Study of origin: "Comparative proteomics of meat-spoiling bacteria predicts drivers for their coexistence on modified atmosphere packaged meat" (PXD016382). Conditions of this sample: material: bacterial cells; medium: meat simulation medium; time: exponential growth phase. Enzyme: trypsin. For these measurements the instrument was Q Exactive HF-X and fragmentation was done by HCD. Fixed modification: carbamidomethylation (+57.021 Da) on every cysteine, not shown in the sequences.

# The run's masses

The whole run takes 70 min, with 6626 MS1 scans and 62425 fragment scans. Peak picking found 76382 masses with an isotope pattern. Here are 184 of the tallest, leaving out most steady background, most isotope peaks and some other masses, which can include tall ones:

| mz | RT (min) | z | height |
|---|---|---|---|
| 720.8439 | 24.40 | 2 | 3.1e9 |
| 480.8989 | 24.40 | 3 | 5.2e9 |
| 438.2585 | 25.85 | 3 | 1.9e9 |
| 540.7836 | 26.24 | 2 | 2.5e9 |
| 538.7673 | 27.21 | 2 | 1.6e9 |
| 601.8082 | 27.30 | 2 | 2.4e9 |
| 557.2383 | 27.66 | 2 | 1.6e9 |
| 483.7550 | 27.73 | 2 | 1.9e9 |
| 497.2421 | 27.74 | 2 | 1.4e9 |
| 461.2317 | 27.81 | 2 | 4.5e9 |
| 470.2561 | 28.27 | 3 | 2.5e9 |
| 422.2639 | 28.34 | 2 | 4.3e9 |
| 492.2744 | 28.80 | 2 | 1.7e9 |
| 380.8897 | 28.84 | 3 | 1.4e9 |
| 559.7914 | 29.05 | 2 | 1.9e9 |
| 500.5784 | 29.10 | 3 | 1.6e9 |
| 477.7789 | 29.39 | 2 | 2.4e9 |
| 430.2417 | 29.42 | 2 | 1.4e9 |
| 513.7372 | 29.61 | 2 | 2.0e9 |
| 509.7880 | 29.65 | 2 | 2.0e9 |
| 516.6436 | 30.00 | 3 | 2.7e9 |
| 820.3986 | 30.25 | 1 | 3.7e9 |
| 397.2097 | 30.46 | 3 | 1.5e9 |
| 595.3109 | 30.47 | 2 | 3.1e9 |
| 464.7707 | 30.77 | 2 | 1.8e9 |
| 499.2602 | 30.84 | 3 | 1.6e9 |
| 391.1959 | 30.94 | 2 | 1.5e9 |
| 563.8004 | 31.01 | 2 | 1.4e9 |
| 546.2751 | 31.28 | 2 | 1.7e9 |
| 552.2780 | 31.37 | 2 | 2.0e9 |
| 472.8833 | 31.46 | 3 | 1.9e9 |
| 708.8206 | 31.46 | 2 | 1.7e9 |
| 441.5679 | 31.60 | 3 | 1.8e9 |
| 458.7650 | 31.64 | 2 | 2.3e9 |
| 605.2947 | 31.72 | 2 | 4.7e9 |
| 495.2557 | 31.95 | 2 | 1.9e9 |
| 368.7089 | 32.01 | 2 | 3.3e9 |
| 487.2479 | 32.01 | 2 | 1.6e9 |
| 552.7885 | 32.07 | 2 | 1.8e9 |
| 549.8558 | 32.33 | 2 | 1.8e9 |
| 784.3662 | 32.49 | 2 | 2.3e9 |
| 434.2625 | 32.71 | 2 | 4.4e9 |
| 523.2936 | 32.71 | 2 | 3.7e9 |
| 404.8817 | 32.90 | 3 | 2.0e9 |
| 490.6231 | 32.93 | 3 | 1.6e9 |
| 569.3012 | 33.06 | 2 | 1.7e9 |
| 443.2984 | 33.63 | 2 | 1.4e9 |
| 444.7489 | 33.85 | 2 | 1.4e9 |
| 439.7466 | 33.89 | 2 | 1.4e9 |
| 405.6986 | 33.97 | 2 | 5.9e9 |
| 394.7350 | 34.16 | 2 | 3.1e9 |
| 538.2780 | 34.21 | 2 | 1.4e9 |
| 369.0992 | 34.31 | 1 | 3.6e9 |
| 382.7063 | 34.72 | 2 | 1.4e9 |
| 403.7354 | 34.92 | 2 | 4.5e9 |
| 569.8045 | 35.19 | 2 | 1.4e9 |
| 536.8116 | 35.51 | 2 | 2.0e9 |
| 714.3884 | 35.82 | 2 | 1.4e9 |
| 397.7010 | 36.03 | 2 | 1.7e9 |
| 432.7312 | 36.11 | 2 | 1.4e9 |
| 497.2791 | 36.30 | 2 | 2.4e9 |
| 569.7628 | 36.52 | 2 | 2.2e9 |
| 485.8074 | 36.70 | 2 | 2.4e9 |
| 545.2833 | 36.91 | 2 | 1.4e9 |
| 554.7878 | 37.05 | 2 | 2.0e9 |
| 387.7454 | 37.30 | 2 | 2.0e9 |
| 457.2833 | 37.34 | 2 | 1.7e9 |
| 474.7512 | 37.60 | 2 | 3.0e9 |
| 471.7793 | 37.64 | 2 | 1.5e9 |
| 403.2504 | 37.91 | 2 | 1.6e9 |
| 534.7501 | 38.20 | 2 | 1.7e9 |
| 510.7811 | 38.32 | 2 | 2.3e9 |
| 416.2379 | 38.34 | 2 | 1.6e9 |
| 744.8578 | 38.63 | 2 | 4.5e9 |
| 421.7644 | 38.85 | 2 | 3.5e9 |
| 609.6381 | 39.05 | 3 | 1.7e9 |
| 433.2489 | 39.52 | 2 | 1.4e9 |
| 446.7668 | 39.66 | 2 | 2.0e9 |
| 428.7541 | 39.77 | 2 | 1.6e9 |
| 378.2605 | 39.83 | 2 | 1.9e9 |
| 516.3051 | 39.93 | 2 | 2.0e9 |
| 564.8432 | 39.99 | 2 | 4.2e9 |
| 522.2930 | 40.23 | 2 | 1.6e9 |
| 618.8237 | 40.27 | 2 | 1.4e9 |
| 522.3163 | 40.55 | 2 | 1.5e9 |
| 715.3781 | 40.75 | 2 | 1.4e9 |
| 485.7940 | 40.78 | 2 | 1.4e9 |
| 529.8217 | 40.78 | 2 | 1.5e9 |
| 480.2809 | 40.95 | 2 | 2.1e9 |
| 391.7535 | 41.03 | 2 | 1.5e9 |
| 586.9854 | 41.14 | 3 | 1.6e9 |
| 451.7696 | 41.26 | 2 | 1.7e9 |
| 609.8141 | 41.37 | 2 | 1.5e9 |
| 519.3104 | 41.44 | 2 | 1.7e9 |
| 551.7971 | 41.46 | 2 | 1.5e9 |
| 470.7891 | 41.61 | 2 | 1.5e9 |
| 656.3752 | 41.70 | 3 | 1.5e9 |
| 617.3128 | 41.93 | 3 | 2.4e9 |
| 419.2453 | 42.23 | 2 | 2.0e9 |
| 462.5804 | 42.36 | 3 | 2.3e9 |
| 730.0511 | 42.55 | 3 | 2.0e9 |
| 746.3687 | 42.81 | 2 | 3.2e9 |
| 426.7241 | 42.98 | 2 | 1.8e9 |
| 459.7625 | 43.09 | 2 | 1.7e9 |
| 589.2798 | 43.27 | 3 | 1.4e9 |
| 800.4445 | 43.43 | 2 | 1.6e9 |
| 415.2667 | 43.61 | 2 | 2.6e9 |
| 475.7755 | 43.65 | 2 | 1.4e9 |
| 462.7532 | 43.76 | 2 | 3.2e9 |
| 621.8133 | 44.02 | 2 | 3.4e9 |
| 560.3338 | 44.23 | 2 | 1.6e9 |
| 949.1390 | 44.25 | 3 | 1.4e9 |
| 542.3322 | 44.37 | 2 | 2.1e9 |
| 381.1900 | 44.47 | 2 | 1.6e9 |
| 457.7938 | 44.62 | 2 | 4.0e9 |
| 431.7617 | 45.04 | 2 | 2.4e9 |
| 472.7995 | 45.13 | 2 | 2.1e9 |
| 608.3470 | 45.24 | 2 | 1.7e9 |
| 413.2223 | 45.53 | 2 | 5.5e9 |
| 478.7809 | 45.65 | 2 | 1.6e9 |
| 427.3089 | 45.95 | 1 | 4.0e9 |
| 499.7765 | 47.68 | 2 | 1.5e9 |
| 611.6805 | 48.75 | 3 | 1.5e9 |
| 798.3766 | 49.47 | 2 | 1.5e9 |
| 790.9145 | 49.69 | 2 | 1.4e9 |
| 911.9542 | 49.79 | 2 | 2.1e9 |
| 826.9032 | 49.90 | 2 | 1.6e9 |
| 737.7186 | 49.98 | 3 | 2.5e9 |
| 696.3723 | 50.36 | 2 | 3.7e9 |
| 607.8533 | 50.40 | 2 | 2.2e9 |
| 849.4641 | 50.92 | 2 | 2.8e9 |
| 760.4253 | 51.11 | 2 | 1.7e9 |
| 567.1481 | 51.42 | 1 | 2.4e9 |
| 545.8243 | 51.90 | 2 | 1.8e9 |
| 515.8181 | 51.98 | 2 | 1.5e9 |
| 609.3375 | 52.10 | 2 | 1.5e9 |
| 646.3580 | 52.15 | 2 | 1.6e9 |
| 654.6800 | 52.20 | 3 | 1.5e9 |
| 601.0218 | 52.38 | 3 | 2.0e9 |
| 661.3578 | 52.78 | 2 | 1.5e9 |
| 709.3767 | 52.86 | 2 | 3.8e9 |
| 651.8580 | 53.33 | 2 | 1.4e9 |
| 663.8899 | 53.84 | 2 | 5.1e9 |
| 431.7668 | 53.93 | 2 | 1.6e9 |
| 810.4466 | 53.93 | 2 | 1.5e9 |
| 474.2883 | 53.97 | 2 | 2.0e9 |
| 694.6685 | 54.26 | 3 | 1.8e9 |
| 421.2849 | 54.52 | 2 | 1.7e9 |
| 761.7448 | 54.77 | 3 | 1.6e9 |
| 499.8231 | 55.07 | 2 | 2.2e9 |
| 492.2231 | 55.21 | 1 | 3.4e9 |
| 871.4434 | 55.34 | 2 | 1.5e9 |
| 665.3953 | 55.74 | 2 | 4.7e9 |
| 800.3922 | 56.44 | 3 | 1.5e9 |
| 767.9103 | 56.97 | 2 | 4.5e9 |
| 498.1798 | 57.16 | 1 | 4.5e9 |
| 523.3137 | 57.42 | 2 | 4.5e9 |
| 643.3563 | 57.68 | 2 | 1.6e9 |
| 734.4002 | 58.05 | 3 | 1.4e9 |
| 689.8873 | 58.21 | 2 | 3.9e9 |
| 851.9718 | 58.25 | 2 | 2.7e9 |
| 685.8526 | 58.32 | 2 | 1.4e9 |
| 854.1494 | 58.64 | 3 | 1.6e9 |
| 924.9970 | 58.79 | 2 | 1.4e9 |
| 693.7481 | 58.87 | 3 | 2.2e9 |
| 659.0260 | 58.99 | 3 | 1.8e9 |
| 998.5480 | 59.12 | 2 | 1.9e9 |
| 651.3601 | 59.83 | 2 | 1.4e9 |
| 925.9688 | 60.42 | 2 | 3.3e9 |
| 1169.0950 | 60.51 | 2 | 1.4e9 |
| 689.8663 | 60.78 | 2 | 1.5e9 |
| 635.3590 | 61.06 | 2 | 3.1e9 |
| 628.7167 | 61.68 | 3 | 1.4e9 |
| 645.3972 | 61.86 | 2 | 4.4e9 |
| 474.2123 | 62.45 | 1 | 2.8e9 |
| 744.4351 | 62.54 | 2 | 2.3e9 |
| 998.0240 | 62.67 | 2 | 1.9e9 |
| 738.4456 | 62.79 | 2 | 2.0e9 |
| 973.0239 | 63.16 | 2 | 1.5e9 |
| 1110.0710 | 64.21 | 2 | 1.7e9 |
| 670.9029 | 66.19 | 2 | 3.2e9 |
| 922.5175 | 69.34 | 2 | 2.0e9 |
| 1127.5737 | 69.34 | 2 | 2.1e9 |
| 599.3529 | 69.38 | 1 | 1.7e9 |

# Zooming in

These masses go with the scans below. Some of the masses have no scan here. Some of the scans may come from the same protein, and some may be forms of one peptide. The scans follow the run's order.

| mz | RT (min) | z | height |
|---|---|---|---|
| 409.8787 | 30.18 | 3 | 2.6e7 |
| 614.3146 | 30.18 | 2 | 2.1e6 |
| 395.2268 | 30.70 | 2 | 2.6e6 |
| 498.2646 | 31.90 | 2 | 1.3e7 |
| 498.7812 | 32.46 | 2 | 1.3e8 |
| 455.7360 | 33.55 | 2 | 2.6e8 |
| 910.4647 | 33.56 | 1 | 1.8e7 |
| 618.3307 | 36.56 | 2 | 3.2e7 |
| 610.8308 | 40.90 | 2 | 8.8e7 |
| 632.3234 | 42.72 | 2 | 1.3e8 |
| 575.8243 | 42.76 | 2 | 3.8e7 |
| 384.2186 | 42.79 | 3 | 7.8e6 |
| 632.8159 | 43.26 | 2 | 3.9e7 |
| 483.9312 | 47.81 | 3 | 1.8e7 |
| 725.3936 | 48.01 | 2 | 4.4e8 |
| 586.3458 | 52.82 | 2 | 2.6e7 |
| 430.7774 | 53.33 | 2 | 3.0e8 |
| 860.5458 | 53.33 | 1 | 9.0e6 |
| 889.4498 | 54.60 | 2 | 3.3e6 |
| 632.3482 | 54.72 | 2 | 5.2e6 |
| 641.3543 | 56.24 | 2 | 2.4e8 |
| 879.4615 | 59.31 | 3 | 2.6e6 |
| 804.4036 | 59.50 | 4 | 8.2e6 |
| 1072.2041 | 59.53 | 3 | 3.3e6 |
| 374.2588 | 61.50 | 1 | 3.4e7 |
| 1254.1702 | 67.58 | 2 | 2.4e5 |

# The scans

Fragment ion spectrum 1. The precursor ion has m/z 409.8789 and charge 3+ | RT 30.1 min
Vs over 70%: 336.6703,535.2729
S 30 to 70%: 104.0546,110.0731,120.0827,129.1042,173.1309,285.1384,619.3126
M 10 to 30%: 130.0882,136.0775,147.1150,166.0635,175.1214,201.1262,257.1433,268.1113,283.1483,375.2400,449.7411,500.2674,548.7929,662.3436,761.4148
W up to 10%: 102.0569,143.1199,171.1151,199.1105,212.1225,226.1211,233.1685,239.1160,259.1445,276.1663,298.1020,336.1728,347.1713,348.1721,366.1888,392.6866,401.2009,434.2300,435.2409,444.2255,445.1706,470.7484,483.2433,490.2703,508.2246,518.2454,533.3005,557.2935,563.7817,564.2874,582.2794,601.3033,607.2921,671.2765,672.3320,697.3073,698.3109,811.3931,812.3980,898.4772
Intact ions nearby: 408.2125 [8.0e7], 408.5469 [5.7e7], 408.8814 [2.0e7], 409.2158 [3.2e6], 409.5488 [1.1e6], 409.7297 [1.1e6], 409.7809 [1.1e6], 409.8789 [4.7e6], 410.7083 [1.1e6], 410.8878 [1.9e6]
ID: MPTHVEVSAEK
Estimated probability: 0.99
Next best: none
Protein: mRNA interferase (RAK27_03070, A0AAW9K1G9)
Assignments: imm. M = 104.0546 | y1-H2O = 129.1042 | imm. H = 110.0731 | y8^2 = 449.7411 | y10^2 = 548.7929 | y1 = 147.1150 | y7 = 761.4148 | y1-NH3 = 130.0882 | y6 = 662.3436 | y9^2 = 500.2674 | y5 = 533.3005 | y4 = 434.2300 | y8 = 898.4772 | imm. E = 102.0569 | PTHVE internal = 564.2874 | PTHV internal = 435.2409 | PTH internal = 336.1728

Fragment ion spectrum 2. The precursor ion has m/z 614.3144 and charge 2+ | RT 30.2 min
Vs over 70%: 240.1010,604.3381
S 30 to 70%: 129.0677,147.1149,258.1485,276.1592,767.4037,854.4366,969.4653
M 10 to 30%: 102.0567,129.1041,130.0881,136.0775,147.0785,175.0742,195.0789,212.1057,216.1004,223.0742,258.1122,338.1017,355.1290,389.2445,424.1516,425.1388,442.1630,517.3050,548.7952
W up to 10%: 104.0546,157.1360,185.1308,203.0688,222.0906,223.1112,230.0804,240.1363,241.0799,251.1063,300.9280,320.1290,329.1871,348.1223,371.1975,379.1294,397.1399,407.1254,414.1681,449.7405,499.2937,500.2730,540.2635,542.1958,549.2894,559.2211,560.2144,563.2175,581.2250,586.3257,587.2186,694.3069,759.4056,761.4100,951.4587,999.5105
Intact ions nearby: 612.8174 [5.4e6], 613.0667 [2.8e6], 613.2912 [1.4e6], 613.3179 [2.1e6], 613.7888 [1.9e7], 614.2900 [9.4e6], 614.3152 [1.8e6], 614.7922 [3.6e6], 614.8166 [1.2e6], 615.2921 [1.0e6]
Same neutral mass as scan 1, in a different charge state and at about the same time. The peaks in common include scan 1's y1, y7, y8^2, y9^2 and y10^2.
ID: MPTHVEVSAEK
Estimated probability: 0.99
Next best: none
Protein: mRNA interferase (RAK27_03070, A0AAW9K1G9)
Assignments: y1 = 147.1149 | y2 = 276.1592 | y2-H2O = 258.1485 | imm. E = 102.0567 | y1-H2O = 129.1041 | y1-NH3 = 130.0881 | y10^2 = 548.7952 | y9^2 = 500.2730 | y7 = 761.4100 | imm. M = 104.0546 | y3-H2O = 329.1871 | y8^2 = 449.7405 | y9 = 999.5105
Likely interfering peptide: EQDSYSQIEK (2+), giving b2 = 258.1122 | y3 = 389.2445 | y4 = 517.3050 | y5 = 604.3381 | y6 = 767.4037 | y7 = 854.4366 | y8 = 969.4653

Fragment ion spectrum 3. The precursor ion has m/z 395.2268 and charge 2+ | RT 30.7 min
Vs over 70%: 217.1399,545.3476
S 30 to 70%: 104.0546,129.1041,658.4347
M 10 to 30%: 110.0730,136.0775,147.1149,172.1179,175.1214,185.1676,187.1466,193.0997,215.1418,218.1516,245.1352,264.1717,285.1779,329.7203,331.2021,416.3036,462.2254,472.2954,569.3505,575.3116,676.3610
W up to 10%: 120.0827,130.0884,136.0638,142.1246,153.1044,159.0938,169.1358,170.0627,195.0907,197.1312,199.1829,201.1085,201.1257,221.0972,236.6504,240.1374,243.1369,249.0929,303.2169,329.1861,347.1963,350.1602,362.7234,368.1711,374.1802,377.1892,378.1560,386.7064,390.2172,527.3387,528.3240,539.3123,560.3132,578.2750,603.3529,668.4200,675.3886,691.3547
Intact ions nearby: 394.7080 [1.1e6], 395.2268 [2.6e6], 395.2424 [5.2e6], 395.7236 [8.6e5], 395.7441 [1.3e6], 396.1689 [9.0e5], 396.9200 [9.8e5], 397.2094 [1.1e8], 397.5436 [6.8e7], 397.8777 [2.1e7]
ID: ITIN(+0.98)EAK
Estimated probability: 0.99
Next best: none
Protein: Asparagine--tRNA ligase (asnS, A0AAW9KA48)
Assignments: y1-H2O = 129.1041 | y6 = 676.3610 | y4 = 462.2254 | y5 = 575.3116 | a2 = 187.1466 | y1 = 147.1149 | b2 = 215.1418 | y2 = 218.1516 | y1-NH3 = 130.0884 | y3 = 347.1963 | b2-H2O = 197.1312 | y3-H2O = 329.1861 | y2-NH3 = 201.1257

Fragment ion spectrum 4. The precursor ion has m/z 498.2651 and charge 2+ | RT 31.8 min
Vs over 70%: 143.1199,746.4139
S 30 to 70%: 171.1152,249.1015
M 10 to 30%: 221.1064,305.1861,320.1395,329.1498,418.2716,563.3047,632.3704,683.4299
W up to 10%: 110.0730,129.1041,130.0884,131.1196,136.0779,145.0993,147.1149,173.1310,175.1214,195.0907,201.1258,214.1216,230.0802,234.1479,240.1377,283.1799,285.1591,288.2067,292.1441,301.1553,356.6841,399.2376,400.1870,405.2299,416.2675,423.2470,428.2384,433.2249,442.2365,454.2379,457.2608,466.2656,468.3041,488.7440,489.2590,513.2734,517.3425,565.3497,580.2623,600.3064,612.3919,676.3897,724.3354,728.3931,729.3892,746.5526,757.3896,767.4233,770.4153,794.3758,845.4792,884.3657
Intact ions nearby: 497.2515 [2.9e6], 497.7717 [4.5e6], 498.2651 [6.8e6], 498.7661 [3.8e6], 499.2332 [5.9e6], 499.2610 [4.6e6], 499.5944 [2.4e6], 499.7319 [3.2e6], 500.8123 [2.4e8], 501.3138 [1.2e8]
ID: (-17.03)-QHAIM(+15.99)QIR
Estimated probability: 0.99
Next best: none
Protein: Asparagine--tRNA ligase (asnS, A0AAW9KA48)
Assignments: b2 = 249.1015 | b3 = 320.1395 | a2 = 221.1064 | y6-CH4SO = 683.4299 | y4 = 563.3047 | p-CH4SO^2 = 466.2656 | y5-CH4SO = 612.3919 | a4 = 405.2299 | y1 = 175.1214 | y5 = 676.3897 | b4 = 433.2249 | y3 = 416.2675 | imm. H = 110.0730 | y2 = 288.2067 | a3 = 292.1441 | p-H2O^2 = 489.2590 | b5 = 580.2623 | y3-NH3 = 399.2376

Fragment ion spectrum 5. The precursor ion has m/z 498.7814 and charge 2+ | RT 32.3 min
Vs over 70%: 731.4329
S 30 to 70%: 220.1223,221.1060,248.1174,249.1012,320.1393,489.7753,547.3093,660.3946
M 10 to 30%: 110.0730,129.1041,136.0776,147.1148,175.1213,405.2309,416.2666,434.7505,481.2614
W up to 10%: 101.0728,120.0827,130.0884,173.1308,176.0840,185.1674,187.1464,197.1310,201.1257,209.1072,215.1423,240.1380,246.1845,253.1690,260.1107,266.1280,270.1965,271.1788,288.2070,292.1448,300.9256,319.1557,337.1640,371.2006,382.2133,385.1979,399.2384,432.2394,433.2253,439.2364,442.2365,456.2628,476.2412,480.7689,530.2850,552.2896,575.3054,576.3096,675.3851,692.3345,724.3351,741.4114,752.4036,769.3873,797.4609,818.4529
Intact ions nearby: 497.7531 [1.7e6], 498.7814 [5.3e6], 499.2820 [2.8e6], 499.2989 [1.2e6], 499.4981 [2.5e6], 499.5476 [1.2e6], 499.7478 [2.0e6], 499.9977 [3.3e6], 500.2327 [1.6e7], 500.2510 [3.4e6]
Relative to scan 4, this peptide measures about 1.03 Da heavier. The peaks in common include scan 4's y1, y2 and y3.
ID: QHAIMQIR
Estimated probability: 0.99
Next best: none
Protein: Asparagine--tRNA ligase (asnS, A0AAW9KA48)
Assignments: y6 = 731.4329 | b2-NH3 = 249.1012 | p-H2O^2 = 489.7753 | y4 = 547.3093 | y5 = 660.3946 | b3-NH3 = 320.1393 | b2-H2O = 248.1174 | y7^2 = 434.7505 | imm. H = 110.0730 | y1 = 175.1213 | y3 = 416.2666 | b4-NH3 = 433.2253 | b2 = 266.1280 | b3-H2O = 319.1557 | y3-NH3 = 399.2384 | y2 = 288.2070 | HA internal = 209.1072 | b3 = 337.1640 | a1 = 101.0728 | y2-NH3 = 271.1788 | b4-H2O = 432.2394 | y2-H2O = 270.1965 | y4-NH3 = 530.2850 | MQ internal = 260.1107 | b6-NH3 = 692.3345

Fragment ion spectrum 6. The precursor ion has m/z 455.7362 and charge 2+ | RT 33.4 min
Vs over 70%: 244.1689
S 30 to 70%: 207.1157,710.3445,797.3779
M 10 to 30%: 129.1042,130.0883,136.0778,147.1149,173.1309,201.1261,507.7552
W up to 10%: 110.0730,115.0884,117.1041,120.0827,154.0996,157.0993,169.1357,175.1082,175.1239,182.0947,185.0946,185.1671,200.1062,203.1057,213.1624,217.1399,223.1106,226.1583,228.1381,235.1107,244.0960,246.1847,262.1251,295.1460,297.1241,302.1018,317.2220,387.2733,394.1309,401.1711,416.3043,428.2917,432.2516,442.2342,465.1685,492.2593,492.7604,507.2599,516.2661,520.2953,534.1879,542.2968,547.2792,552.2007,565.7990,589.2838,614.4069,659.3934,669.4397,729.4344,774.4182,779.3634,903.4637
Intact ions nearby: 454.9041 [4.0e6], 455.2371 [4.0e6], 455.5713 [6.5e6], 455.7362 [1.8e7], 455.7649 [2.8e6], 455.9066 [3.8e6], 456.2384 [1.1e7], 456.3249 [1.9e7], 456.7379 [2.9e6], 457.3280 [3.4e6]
ID: ISYDDAVK
Estimated probability: 0.99
Next best: none
Protein: Asparagine--tRNA ligase (asnS, A0AAW9KA48)
Assignments: y7 = 797.3779 | y6 = 710.3445 | a2 = 173.1309 | y1-H2O = 129.1042 | b2 = 201.1261 | y1 = 147.1149 | imm. Y = 136.0778 | y1-NH3 = 130.0883 | y4 = 432.2516 | y5 = 547.2792 | y2 = 246.1847 | y3 = 317.2220 | YDDA internal = 465.1685 | YDD internal = 394.1309 | DDA internal = 302.1018 | y7-H2O = 779.3634 | DDAV internal = 401.1711
Likely interfering peptide: SFVQEDNELKR (3+), giving b2 = 235.1107 | y3 = 416.3043 | y5 = 659.3934 | y6 = 774.4182 | y7 = 903.4637

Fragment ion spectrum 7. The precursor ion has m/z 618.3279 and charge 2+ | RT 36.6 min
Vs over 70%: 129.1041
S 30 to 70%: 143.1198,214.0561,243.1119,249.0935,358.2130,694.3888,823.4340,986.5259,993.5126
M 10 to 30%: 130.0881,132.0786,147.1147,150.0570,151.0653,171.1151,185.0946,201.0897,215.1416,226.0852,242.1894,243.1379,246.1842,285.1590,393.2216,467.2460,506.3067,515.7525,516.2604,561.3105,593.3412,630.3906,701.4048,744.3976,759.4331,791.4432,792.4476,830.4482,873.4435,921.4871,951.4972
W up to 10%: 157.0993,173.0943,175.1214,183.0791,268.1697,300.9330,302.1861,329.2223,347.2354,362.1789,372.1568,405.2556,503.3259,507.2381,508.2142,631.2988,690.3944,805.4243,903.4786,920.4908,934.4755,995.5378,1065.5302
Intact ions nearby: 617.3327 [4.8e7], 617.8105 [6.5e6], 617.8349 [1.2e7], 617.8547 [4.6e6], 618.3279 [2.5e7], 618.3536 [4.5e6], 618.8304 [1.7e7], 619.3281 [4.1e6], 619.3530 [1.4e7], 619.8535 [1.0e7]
ID: GLNQETSIM(+15.99)VK
Estimated probability: 0.99
Next best: none
Protein: Asparagine--tRNA ligase (asnS, A0AAW9KA48)
Assignments: y1-H2O = 129.1041 | a2 = 143.1198 | y6 = 694.3888 | y7 = 823.4340 | y1 = 147.1147 | b2 = 171.1151 | y3 = 393.2216 | y5 = 593.3412 | y2 = 246.1842 | y6-CH4SO = 630.3906 | b3 = 285.1590 | y7-CH4SO = 759.4331 | y4 = 506.3067 | y8 = 951.4972 | y1-NH3 = 130.0881 | y8-H2O^2 = 467.2460 | y7-H2O = 805.4243 | y8-NH3 = 934.4755 | NQE internal = 372.1568 | y9 = 1065.5302 | y3-CH4SO = 329.2223
Likely interfering peptide: TM(+15.99)IELDGTPNK (2+), giving b2 = 249.0935 | y3 = 358.2130 | b3 = 362.1789 | y7 = 744.3976 | y8 = 873.4435 | y9 = 986.5259

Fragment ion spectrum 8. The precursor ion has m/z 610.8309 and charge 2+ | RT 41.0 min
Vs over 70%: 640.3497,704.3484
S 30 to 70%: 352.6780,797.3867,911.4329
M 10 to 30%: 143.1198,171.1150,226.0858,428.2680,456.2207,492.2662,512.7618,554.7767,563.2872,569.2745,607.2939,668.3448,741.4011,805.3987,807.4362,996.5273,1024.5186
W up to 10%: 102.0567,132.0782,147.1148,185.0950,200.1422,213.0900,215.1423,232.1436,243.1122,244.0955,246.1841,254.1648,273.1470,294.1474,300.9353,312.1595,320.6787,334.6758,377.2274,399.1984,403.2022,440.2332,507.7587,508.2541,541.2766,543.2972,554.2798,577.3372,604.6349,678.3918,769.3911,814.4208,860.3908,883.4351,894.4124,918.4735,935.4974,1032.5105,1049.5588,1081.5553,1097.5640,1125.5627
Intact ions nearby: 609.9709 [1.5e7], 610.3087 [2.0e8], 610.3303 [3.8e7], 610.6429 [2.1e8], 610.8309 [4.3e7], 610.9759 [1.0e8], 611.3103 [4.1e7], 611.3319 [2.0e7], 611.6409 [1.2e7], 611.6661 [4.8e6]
ID: GLNQETSIMVK with an M+1 precursor
Estimated probability: 0.90
Next best: none
Protein: Asparagine--tRNA ligase (asnS, A0AAW9KA48)
Assignments: a2 = 143.1198 | y7 = 807.4362 | b2 = 171.1150 | y6 = 678.3918 | y1 = 147.1148 | imm. E = 102.0567 | y2 = 246.1841 | y3 = 377.2274 | y8 = 935.4974 | y8-NH3 = 918.4735 | y9-NH3 = 1032.5105

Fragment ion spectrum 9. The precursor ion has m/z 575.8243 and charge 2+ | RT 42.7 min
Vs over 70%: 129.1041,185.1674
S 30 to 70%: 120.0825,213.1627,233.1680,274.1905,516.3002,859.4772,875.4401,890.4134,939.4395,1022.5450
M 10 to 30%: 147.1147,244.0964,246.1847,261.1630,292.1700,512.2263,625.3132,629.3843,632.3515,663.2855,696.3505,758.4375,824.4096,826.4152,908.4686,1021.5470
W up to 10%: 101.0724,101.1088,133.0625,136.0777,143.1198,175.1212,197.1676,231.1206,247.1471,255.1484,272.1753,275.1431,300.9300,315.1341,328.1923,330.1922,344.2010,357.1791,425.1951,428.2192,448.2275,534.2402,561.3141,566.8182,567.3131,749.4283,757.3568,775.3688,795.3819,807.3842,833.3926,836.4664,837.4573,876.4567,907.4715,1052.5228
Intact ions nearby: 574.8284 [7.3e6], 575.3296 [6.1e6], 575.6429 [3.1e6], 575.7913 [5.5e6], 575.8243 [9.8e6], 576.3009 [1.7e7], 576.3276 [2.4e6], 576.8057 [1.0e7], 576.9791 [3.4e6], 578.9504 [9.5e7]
ID: KYTELPFPR
Estimated probability: 0.99
Next best: none
Protein: Asparagine--tRNA ligase (asnS, A0AAW9KA48)
Assignments: imm. F = 120.0825 | y7 = 859.4772 | y8 = 1022.5450 | y4 = 516.3002 | y5 = 629.3843 | b2 = 292.1700 | p-NH3^2 = 567.3131 | p-H2O^2 = 566.8182 | y1 = 175.1212 | imm. Y = 136.0777 | y2-NH3 = 255.1484 | y2 = 272.1753 | a1 = 101.1088 | b2-NH3 = 275.1431
Likely interfering peptide: VLDQALSM(+15.99)MK (2+), giving y1 = 147.1147 | b2 = 213.1627 | b3 = 328.1923 | y3 = 425.1951 | y4 = 512.2263 | y5 = 625.3132 | y6 = 696.3505 | y7 = 824.4096 | y8 = 939.4395 | y9 = 1052.5228

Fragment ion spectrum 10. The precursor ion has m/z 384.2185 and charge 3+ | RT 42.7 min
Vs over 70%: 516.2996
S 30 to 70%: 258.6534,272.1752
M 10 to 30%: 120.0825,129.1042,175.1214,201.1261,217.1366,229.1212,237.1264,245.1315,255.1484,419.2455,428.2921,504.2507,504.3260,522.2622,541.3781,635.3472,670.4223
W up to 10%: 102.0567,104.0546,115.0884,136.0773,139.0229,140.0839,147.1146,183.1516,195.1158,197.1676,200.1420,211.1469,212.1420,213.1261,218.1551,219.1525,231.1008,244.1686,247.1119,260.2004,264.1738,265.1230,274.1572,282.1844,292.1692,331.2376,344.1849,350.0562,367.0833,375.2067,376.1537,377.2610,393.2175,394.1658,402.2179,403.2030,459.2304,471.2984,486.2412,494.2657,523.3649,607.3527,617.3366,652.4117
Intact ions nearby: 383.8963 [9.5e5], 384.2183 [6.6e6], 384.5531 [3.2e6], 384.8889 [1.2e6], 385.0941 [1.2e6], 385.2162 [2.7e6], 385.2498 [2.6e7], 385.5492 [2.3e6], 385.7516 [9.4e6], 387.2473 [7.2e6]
The same neutral mass as scan 9, at another charge and at about the same time. The peaks in common include scan 9's b2, y1, y2 and y4.
ID: KYTELPFPR
Estimated probability: 0.99
Next best: none
Protein: Asparagine--tRNA ligase (asnS, A0AAW9KA48)
Assignments: y4 = 516.2996 | y2 = 272.1752 | y4^2 = 258.6534 | y3 = 419.2455 | b4 = 522.2622 | y1 = 175.1214 | PF-CO internal = 217.1366 | YT-CO internal = 237.1264 | y2-NH3 = 255.1484 | b5 = 635.3472 | imm. F = 120.0825 | PF internal = 245.1315 | b4-H2O = 504.2507 | a5 = 607.3527 | imm. Y = 136.0773 | b5-H2O = 617.3366 | a4 = 494.2657 | b2 = 292.1692 | imm. E = 102.0567 | YTE internal = 394.1658 | YTE-H2O internal = 376.1537 | TE internal = 231.1008 | b3 = 393.2175 | a2 = 264.1738 | LP internal = 211.1469 | YT internal = 265.1230 | TEL internal = 344.1849 | y3-NH3 = 402.2179 | YT-H2O internal = 247.1119 | LP-CO internal = 183.1516 | b2-H2O = 274.1572 | b3-H2O = 375.2067

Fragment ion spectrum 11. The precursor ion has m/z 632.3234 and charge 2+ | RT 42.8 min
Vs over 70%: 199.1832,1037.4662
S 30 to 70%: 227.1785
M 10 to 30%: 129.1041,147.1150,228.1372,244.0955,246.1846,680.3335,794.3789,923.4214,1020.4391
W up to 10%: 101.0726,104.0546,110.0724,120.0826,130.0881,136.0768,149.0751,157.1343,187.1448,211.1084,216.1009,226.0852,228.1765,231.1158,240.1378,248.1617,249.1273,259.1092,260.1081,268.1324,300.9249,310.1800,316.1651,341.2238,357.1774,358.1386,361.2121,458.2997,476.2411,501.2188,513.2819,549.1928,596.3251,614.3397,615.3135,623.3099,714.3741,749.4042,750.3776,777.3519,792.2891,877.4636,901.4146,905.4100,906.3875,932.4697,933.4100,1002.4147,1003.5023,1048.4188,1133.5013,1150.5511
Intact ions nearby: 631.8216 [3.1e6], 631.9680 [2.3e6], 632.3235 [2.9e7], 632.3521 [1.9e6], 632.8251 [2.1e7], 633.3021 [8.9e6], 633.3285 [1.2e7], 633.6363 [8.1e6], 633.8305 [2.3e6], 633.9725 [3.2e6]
ID: LLNENGFDDVK
Estimated probability: 0.99
Next best: none
Protein: Asparagine--tRNA ligase (asnS, A0AAW9KA48)
Assignments: a2 = 199.1832 | y9 = 1037.4662 | b2 = 227.1785 | y7 = 794.3789 | y2 = 246.1846 | y6 = 680.3335 | y1 = 147.1150 | y8 = 923.4214 | y9-NH3 = 1020.4391 | NE internal = 244.0955 | y1-H2O = 129.1041 | LN internal = 228.1372 | y10 = 1150.5511 | NE-CO internal = 216.1009 | b3 = 341.2238 | y4 = 476.2411 | y3 = 361.2121 | imm. F = 120.0826 | y1-NH3 = 130.0881 | y8-H2O = 905.4100 | y5 = 623.3099 | NE-H2O internal = 226.0852 | y7-NH3 = 777.3519 | NEN internal = 358.1386 | y8-NH3 = 906.3875

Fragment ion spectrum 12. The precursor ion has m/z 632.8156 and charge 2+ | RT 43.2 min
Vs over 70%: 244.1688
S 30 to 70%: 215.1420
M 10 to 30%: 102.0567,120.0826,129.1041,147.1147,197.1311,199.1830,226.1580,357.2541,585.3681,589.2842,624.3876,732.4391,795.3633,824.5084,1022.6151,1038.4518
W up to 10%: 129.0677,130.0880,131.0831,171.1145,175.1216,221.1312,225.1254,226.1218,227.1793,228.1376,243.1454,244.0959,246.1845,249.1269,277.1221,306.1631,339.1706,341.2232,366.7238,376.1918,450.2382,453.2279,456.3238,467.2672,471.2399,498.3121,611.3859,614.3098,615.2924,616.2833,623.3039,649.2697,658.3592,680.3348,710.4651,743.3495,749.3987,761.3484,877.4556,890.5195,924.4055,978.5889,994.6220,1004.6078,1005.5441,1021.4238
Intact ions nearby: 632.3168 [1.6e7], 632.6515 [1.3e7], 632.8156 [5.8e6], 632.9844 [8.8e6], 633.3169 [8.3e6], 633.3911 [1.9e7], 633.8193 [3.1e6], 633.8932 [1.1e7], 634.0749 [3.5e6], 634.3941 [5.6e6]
Against scan 11, this peptide measures about 0.98 Da heavier. Recurring here: that scan's b2, b3, y1, y2 and y6. Moved by the same mass: scan 11's y7 to 795.3633, y8 to 924.4055, y9 to 1038.4518.
ID: LLNEN(+0.98)GFDDVK
Estimated probability: 0.99
Next best: none
Protein: Asparagine--tRNA ligase (asnS, A0AAW9KA48)
Assignments: imm. F = 120.0826 | a2 = 199.1830 | y1-H2O = 129.1041 | y1 = 147.1147 | imm. E = 102.0567 | y9 = 1038.4518 | y7 = 795.3633 | b2 = 227.1793 | y6 = 680.3348 | y2 = 246.1845 | y1-NH3 = 130.0880 | y8 = 924.4055 | b3 = 341.2232 | y9-NH3 = 1021.4238

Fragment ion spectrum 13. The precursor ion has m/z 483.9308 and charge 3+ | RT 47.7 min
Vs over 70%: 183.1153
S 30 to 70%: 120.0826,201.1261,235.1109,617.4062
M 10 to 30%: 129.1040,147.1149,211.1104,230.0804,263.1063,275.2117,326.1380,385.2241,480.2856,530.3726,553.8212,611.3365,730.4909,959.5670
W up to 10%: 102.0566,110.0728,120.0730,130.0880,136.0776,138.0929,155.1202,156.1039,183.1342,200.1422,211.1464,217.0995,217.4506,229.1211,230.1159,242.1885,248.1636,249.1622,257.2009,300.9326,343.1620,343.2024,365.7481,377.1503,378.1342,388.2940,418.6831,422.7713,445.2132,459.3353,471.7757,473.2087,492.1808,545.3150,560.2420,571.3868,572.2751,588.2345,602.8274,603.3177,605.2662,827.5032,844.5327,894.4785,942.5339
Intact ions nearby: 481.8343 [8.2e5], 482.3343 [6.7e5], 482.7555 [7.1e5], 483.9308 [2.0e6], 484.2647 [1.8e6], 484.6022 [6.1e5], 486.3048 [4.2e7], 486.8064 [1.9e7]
ID: EVDFDNLSAAIKK
Estimated probability: 0.99
Next best: none
Protein: Asparagine--tRNA ligase (asnS, A0AAW9KA48)
Assignments: imm. F = 120.0826 | DF-CO internal = 235.1109 | y6 = 617.4062 | a2 = 201.1261 | y1-H2O = 129.1040 | y9^2 = 480.2856 | b2-H2O = 211.1104 | y2 = 275.2117 | y11^2 = 611.3365 | y5 = 530.3726 | DF internal = 263.1063 | y10^2 = 553.8212 | y1 = 147.1149 | y9 = 959.5670 | y7 = 730.4909 | DN internal = 230.0804 | b3-H2O = 326.1380 | y4 = 459.3353 | y8 = 844.5327 | y1-NH3 = 130.0880 | DFD internal = 378.1342 | SAA internal = 230.1159 | y11-NH3^2 = 602.8274 | a1 = 102.0566 | y8^2 = 422.7713 | FDN internal = 377.1503 | y9-NH3 = 942.5339 | DFDN internal = 492.1808 | b2 = 229.1211 | y2-H2O = 257.2009 | LSAA internal = 343.2024 | y9-NH3^2 = 471.7757 | y8-NH3 = 827.5032 | y3 = 388.2940 | IK internal = 242.1885 | y7^2 = 365.7481 | b5-H2O = 588.2345 | b4-H2O = 473.2087

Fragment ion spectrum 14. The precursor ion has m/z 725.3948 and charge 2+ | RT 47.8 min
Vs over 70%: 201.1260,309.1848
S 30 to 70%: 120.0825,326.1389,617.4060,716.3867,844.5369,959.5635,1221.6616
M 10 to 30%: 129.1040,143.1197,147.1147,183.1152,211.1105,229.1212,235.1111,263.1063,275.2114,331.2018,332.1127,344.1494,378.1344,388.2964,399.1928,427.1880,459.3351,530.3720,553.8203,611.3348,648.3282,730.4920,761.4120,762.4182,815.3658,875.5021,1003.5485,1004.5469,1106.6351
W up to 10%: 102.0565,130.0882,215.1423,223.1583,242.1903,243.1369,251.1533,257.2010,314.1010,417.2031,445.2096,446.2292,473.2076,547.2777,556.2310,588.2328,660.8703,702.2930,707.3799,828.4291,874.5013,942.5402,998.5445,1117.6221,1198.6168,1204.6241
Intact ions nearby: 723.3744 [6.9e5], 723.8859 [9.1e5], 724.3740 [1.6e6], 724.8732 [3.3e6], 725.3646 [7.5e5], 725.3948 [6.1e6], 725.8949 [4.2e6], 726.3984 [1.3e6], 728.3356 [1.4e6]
The same neutral mass as scan 13, in a different charge state and at about the same time. The peaks in common include scan 13's y4, y5, y6, y7, y8, y9, y10^2 and y11^2.
ID: EVDFDNLSAAIKK
Estimated probability: 0.99
Next best: none
Protein: Asparagine--tRNA ligase (asnS, A0AAW9KA48)
Assignments: a2 = 201.1260 | imm. F = 120.0825 | p-H2O^2 = 716.3867 | y11 = 1221.6616 | y9 = 959.5635 | y6 = 617.4060 | b3-H2O = 326.1389 | y8 = 844.5369 | y2 = 275.2114 | y11^2 = 611.3348 | b2-H2O = 211.1105 | y1-H2O = 129.1040 | b2 = 229.1212 | y1 = 147.1147 | y10 = 1106.6351 | y10^2 = 553.8203 | b3 = 344.1494 | y7 = 730.4920 | DF-CO internal = 235.1111 | DFD internal = 378.1344 | y4 = 459.3351 | DF internal = 263.1063 | y3 = 388.2964 | y5 = 530.3720 | b7-H2O = 815.3658 | y12^2 = 660.8703 | b4-H2O = 473.2076 | a1 = 102.0565 | y1-NH3 = 130.0882 | y9-NH3 = 942.5402 | b5-H2O = 588.2328 | IK internal = 242.1903 | y2-H2O = 257.2010
Likely interfering peptide: ESDIELLTTDPSK (2+), giving y3 = 331.2018 | b3 = 332.1127 | y4 = 446.2292 | y5 = 547.2777 | y6 = 648.3282 | y7 = 761.4120 | y8 = 874.5013 | y9 = 1003.5485

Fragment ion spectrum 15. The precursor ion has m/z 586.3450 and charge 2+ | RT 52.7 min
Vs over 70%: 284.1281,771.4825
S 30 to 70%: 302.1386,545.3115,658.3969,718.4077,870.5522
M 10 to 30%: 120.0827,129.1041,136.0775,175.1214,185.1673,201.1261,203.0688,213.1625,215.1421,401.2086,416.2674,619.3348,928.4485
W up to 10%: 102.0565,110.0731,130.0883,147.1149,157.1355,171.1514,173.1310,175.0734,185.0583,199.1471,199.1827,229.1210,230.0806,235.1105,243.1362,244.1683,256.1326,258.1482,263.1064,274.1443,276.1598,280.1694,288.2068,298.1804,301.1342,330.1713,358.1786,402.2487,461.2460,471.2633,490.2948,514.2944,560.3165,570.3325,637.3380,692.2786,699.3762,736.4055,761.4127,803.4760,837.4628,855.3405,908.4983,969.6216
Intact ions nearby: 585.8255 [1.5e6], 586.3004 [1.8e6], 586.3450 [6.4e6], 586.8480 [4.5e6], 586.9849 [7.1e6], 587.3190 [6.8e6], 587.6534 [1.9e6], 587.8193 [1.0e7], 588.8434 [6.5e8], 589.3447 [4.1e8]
ID: DSVVLLEQIR
Estimated probability: 0.99
Next best: none
Protein: mRNA interferase (RAK27_03070, A0AAW9K1G9)
Assignments: y6 = 771.4825 | b3-H2O = 284.1281 | y5 = 658.3969 | y7 = 870.5522 | b3 = 302.1386 | y4 = 545.3115 | b4 = 401.2086 | y1 = 175.1214 | b2 = 203.0688 | y3 = 416.2674 | VL-CO internal = 185.1673 | LE-CO internal = 215.1421 | VL internal = 213.1625 | VV-CO internal = 171.1514 | y2 = 288.2068 | a2 = 175.0734 | b2-H2O = 185.0583 | VV internal = 199.1471 | b5 = 514.2944 | y8 = 969.6216 | LE internal = 243.1362 | a3 = 274.1443 | imm. E = 102.0565
Likely interfering peptide: DNKIVENDIVETLEK (3+), giving y1 = 147.1149 | b2 = 230.0806 | y2 = 276.1598 | b3 = 358.1786 | b4 = 471.2633 | y4 = 490.2948 | b5 = 570.3325 | y5 = 619.3348 | b6 = 699.3762 | y6 = 718.4077 | b8 = 928.4485

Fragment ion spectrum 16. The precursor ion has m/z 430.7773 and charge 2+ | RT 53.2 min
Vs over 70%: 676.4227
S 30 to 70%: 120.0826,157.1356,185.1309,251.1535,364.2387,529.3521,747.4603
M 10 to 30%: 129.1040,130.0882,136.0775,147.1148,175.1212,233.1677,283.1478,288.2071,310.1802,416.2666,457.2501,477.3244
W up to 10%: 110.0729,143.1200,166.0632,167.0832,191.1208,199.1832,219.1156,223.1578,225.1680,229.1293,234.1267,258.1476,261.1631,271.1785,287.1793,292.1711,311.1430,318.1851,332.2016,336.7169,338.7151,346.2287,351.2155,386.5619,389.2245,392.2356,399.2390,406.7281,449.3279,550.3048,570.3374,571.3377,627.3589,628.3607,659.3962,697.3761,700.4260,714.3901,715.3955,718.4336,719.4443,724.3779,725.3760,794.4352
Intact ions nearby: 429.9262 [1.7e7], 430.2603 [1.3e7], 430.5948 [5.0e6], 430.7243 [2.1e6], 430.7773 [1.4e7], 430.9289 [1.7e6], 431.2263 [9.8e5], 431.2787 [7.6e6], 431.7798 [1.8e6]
ID: IAFLQLR
Estimated probability: 0.99
Next best: none
Protein: Asparagine--tRNA ligase (asnS, A0AAW9KA48)
Assignments: y5 = 676.4227 | y6 = 747.4603 | imm. F = 120.0826 | a2 = 157.1356 | b2 = 185.1309 | y4 = 529.3521 | y3 = 416.2666 | y2 = 288.2071 | FL-CO internal = 233.1677 | y1 = 175.1212 | FL internal = 261.1631 | b3 = 332.2016 | FLQ internal = 389.2245 | y3-NH3 = 399.2390 | AF-CO internal = 191.1208 | y5^2 = 338.7151 | y5-NH3 = 659.3962 | y2-NH3 = 271.1785 | AF internal = 219.1156
Likely interfering peptide: LHLIPSGIFYK (3+), giving y1 = 147.1148 | b2 = 251.1535 | y2 = 310.1802 | b3 = 364.2387 | y3 = 457.2501 | b4 = 477.3244 | y4 = 570.3374 | y5 = 627.3589 | y6 = 714.3901 | b7 = 718.4336

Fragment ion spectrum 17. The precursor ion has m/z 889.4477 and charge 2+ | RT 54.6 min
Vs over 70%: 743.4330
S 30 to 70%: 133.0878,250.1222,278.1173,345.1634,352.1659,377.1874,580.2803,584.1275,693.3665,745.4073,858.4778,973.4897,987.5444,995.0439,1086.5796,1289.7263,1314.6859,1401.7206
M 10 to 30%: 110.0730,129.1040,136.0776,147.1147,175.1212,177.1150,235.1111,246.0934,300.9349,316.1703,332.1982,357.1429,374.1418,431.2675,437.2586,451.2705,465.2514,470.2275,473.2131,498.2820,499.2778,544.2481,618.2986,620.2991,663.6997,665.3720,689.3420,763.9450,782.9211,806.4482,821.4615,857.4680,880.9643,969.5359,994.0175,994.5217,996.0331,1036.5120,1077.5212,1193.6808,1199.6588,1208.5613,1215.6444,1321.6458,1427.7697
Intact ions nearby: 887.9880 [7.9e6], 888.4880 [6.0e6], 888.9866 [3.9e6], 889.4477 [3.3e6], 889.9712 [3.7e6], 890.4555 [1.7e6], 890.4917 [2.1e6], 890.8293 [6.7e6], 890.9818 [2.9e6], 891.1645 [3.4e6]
ID: NYVGEEVEIGAWVANK
Estimated probability: 0.90
Next best: none
Protein: Asparagine--tRNA ligase (asnS, A0AAW9KA48)
Assignments: a2 = 250.1222 | b2 = 278.1173 | b3 = 377.1874 | y13 = 1401.7206 | y9 = 987.5444 | y7 = 745.4073 | imm. Y = 136.0776 | y1-H2O = 129.1040 | y3 = 332.1982 | y1 = 147.1147 | y4 = 431.2675 | y9-H2O = 969.5359 | y11 = 1215.6444
Likely interfering peptide: VDHLDIIDDPNIMIR (2+), giving y1 = 175.1212 | b3 = 352.1659 | b4 = 465.2514 | b5 = 580.2803 | b6 = 693.3665 | y6 = 743.4330 | b7 = 806.4482 | y8 = 973.4897 | b9 = 1036.5120 | y9 = 1086.5796 | y10 = 1199.6588 | y11 = 1314.6859 | y12 = 1427.7697

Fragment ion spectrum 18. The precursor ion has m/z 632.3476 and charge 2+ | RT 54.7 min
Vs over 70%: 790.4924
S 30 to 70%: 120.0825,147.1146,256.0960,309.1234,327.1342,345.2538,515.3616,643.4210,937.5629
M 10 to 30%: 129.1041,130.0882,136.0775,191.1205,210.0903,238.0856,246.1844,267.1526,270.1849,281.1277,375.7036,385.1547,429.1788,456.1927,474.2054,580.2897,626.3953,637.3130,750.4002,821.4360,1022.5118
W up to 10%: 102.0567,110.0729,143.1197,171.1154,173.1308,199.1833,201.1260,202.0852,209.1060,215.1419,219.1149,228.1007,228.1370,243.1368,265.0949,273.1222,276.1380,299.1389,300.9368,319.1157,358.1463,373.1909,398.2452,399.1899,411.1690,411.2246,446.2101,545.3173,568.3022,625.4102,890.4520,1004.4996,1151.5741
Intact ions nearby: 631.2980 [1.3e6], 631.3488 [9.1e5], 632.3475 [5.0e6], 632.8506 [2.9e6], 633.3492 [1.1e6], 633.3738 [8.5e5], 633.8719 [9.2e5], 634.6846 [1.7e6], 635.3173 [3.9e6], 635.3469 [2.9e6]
ID: D(-18.01)GTAFFQGIVVK
Estimated probability: 0.50
Next best: DGT(-18.01)AFFQGIVVK, probability 0.40
Positional isomers that this scan does not fully resolve.
Protein: Asparagine--tRNA ligase (asnS, A0AAW9KA48)
Assignments (top candidate): y7 = 790.4924 | imm. F = 120.0825 | b4-H2O = 309.1234 | b4 = 327.1342 | y8 = 937.5629 | y1 = 147.1146 | y5 = 515.3616 | y6 = 643.4210 | b3 = 256.0960 | y3 = 345.2538 | y2 = 246.1844 | y1-H2O = 129.1041 | y1-NH3 = 130.0882 | y6-NH3 = 626.3953 | b5-H2O = 456.1927 | b3-H2O = 238.0856 | GIV internal = 270.1849 | AF-CO internal = 191.1205 | b5 = 474.2054 | a4 = 299.1389 | a5 = 446.2101 | FQ internal = 276.1380 | GI internal = 171.1154 | AF internal = 219.1149 | GI-CO internal = 143.1197 | QGIV internal = 398.2452 | a3 = 228.1007

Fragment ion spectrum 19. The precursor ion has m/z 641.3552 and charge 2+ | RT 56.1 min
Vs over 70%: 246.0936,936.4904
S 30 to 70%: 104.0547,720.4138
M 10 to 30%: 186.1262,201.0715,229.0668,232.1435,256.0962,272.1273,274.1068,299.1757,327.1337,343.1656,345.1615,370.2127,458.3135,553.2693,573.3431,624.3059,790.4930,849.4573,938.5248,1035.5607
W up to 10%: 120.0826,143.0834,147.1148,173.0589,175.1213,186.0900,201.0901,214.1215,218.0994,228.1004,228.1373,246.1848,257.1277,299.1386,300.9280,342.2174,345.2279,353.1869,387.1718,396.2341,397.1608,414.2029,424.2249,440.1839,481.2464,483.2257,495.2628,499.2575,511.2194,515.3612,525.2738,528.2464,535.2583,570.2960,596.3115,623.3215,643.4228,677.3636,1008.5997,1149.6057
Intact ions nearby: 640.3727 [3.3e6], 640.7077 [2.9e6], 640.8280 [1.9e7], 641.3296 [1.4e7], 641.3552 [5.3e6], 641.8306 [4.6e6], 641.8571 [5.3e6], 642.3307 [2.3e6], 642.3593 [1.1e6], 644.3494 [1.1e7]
ID: DGTAFFQGIVVK
Estimated probability: 0.99
Next best: none
Protein: Asparagine--tRNA ligase (asnS, A0AAW9KA48)
Assignments: y7 = 790.4930 | b3-H2O = 256.0962 | b3 = 274.1068 | b4-H2O = 327.1337 | y9 = 1008.5997 | y1 = 147.1148 | imm. F = 120.0826 | y5 = 515.3612 | y6 = 643.4228 | y2 = 246.1848 | b2 = 173.0589
Likely interfering peptide: MNVSEFDILGR (2+), giving y1 = 175.1213 | y2 = 232.1435 | b2 = 246.0936 | b3 = 345.1615 | y3 = 345.2279 | y4 = 458.3135 | y5 = 573.3431 | y6 = 720.4138 | y7 = 849.4573 | y8 = 936.4904 | y9 = 1035.5607 | y10 = 1149.6057

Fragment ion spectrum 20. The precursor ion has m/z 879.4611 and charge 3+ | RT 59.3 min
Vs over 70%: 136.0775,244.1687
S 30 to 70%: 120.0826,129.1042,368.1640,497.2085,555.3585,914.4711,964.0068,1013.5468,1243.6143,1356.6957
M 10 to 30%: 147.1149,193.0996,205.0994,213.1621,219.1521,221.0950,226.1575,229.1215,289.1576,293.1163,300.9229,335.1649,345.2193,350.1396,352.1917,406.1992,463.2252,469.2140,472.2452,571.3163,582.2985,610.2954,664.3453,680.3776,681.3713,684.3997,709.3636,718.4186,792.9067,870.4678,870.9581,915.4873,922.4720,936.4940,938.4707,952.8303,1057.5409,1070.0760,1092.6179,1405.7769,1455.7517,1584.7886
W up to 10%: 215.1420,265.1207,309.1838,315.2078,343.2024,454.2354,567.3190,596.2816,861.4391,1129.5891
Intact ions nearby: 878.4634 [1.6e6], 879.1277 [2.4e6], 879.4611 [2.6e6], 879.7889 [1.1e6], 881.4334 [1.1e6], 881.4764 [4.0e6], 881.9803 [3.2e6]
ID: FGYEIVVSGVEVIGESHDYPITPK with an M+1 precursor
Estimated probability: 0.99
Next best: none
Protein: Asparagine--tRNA ligase (asnS, A0AAW9KA48)
Assignments: imm. Y = 136.0775 | y2 = 244.1687 | imm. F = 120.0826 | b4 = 497.2085 | y11 = 1243.6143 | y19^2 = 1013.5468 | y18^2 = 964.0068 | y17^2 = 914.4711 | y12 = 1356.6957 | y1-H2O = 129.1042 | b3 = 368.1640 | y5 = 555.3585 | YE internal = 293.1163 | y16^2 = 870.9581 | y3 = 345.2193 | a5 = 582.2985 | y1 = 147.1149 | GYE internal = 350.1396 | a4 = 469.2140 | b5 = 610.2954 | b2 = 205.0994 | GYEI internal = 463.2252 | b6 = 709.3636 | y6 = 718.4186 | GY internal = 221.0950 | y9 = 1057.5409 | GY-CO internal = 193.0996 | y14 = 1584.7886 | YEI internal = 406.1992 | y14^2 = 792.9067 | a6 = 681.3713 | y13 = 1455.7517 | IV internal = 213.1621 | y2-H2O = 226.1575 | y20^2 = 1070.0760 | VE internal = 229.1215 | YE-CO internal = 265.1207 | VVSG internal = 343.2024 | IT internal = 215.1420

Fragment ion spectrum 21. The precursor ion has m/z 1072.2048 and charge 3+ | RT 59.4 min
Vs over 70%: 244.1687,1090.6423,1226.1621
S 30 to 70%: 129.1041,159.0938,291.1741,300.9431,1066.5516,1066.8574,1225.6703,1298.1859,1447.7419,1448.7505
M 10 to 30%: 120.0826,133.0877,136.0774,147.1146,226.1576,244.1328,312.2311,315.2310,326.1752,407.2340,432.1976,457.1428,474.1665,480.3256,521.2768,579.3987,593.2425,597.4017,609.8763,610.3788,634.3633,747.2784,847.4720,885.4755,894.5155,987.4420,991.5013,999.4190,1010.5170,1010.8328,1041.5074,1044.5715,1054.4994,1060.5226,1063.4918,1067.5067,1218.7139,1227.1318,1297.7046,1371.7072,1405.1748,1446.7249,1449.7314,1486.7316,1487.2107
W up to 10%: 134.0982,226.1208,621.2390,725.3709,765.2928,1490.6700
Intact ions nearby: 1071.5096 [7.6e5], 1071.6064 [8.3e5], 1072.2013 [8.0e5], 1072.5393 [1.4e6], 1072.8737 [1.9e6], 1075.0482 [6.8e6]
ID: WGDDFGSPHETFIASSFDKPVFILNYPK
Estimated probability: 0.90
Next best: none
Protein: Asparagine--tRNA ligase (asnS, A0AAW9KA48)
Assignments: y2 = 244.1687 | y9 = 1090.6423 | y1-H2O = 129.1041 | imm. W = 159.0938 | y10^2 isotope = 610.3788 | b4 = 474.1665 | y10^2 = 609.8763 | y3 = 407.2340 | imm. F = 120.0826 | y1 = 147.1146 | imm. Y = 136.0774 | y2-H2O = 226.1576 | y7 = 894.5155 | y4 = 521.2768 | y5 = 634.3633 | b7-H2O = 747.2784 | a5 = 593.2425 | b7 = 765.2928 | b5 = 621.2390 | PHETFI internal = 725.3709

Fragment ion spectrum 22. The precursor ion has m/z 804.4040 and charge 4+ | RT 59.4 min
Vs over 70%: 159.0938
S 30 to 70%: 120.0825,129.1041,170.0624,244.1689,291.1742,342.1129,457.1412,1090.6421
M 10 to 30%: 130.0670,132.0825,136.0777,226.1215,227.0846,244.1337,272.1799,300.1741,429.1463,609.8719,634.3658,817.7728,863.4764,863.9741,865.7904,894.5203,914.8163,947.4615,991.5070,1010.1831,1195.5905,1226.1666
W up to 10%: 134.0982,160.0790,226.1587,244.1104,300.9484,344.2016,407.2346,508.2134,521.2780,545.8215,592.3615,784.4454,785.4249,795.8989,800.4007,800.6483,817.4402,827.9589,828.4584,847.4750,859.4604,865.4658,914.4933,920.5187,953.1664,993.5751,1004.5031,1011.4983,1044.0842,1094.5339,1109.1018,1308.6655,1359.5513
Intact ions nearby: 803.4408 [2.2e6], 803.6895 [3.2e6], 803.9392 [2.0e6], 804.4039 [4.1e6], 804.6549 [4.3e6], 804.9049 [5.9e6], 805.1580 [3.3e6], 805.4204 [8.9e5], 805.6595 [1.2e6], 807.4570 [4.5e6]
The same neutral mass as scan 21, in a different charge state and at about the same time. Shared peaks include that scan's y2, y3, y4, y5, y7, y9 and y10^2.
ID: WGDDFGSPHETFIASSFDKPVFILNYPK
Estimated probability: 0.90
Next best: none
Protein: Asparagine--tRNA ligase (asnS, A0AAW9KA48)
Assignments: imm. W = 159.0938 | y9 = 1090.6421 | y1-H2O = 129.1041 | y2 = 244.1689 | imm. F = 120.0825 | y21^3 isotope = 817.7728 | y15^2 isotope = 863.9741 | y27^3 = 1010.1831 | y15^2 = 863.4764 | y7 = 894.5203 | imm. Y = 136.0777 | y10^2 = 609.8719 | y5 = 634.3658 | y21^3 = 817.4402 | y14^2 isotope = 828.4584 | y24^3 = 914.4933 | y3 = 407.2346 | y23^3 = 865.4658 | b2 = 244.1104 | y14^2 = 827.9589 | y18^2 = 1044.0842 | y9^2 = 545.8215 | PVF internal = 344.2016 | y2-H2O = 226.1587 | y13^2 = 784.4454 | y4 = 521.2780

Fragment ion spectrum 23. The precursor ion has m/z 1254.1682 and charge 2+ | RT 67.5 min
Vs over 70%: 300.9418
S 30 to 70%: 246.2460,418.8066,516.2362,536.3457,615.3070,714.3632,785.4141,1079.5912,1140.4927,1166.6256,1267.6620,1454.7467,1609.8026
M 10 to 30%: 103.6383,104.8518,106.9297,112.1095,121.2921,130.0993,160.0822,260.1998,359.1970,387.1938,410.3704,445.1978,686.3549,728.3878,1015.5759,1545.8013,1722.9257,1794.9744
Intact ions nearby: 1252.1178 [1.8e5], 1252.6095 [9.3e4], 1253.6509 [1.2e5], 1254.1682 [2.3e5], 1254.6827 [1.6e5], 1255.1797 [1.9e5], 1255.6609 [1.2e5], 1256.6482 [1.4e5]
ID: ASDIEVVAINDLTSPDM(+15.99)LAYLLK
Estimated probability: 0.99
Next best: none
Protein: Glyceraldehyde-3-phosphate dehydrogenase (gap, A0AB35FY40, Leuconostoc gelidum)
Assignments: y14 = 1609.8026 | b6 = 615.3070 | b8 = 785.4141 | y10 = 1166.6256 | y9 = 1079.5912 | y11 = 1267.6620 | b7 = 714.3632 | b5 = 516.2362 | y4 = 536.3457 | b4 = 387.1938 | a4 = 359.1970 | y15 = 1722.9257 | SDIE internal = 445.1978 | y2 = 260.1998

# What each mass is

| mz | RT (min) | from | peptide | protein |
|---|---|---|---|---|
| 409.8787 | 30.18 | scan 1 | MPTHVEVSAEK | mRNA interferase (A0AAW9K1G9) |
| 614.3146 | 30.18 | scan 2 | MPTHVEVSAEK | mRNA interferase (A0AAW9K1G9) |
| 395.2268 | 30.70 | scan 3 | ITIN(+0.98)EAK | asnS |
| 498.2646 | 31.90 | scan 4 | (-17.03)-QHAIM(+15.99)QIR | asnS |
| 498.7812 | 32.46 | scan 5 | QHAIMQIR | asnS |
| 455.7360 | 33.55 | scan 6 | ISYDDAVK | asnS |
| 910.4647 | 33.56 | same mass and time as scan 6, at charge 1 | ISYDDAVK | asnS |
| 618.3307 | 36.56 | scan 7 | GLNQETSIM(+15.99)VK | asnS |
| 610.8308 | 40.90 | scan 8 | GLNQETSIMVK with an M+1 precursor | asnS |
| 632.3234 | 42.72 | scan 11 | LLNENGFDDVK | asnS |
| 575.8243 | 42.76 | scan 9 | KYTELPFPR | asnS |
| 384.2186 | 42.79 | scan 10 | KYTELPFPR | asnS |
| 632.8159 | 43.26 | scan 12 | LLNEN(+0.98)GFDDVK | asnS |
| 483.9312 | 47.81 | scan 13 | EVDFDNLSAAIKK | asnS |
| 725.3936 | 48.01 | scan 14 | EVDFDNLSAAIKK | asnS |
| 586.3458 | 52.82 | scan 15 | DSVVLLEQIR | mRNA interferase (A0AAW9K1G9) |
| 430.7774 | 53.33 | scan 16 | IAFLQLR | asnS |
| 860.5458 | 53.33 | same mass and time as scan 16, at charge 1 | IAFLQLR | asnS |
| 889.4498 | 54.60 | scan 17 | NYVGEEVEIGAWVANK | asnS |
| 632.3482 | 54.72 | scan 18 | D(-18.01)GTAFFQGIVVK (site uncertain) | asnS |
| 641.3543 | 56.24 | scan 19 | DGTAFFQGIVVK | asnS |
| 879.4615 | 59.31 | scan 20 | FGYEIVVSGVEVIGESHDYPITPK with an M+1 precursor | asnS |
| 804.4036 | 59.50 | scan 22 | WGDDFGSPHETFIASSFDKPVFILNYPK | asnS |
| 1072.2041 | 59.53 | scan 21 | WGDDFGSPHETFIASSFDKPVFILNYPK | asnS |
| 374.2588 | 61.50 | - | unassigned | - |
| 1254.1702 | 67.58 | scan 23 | ASDIEVVAINDLTSPDM(+15.99)LAYLLK | gap |

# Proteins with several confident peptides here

- Scans 1, 2 and 15: 2 peptides of mRNA interferase (RAK27_03070, A0AAW9K1G9). These scans cover residues 55-65 and 71-80 of its 116 residues.
- Scans 3, 4, 5, 6, 7, 8, 9, 10, 11, 12, 13, 14, 16, 17, 18, 19, 20, 21 and 22: 12 peptides of Asparagine--tRNA ligase (asnS, A0AAW9KA48). These scans cover residues 4-26, 32-50, 63-73, 84-107, 127-134, 270-325 and 363-375 of its 432 residues.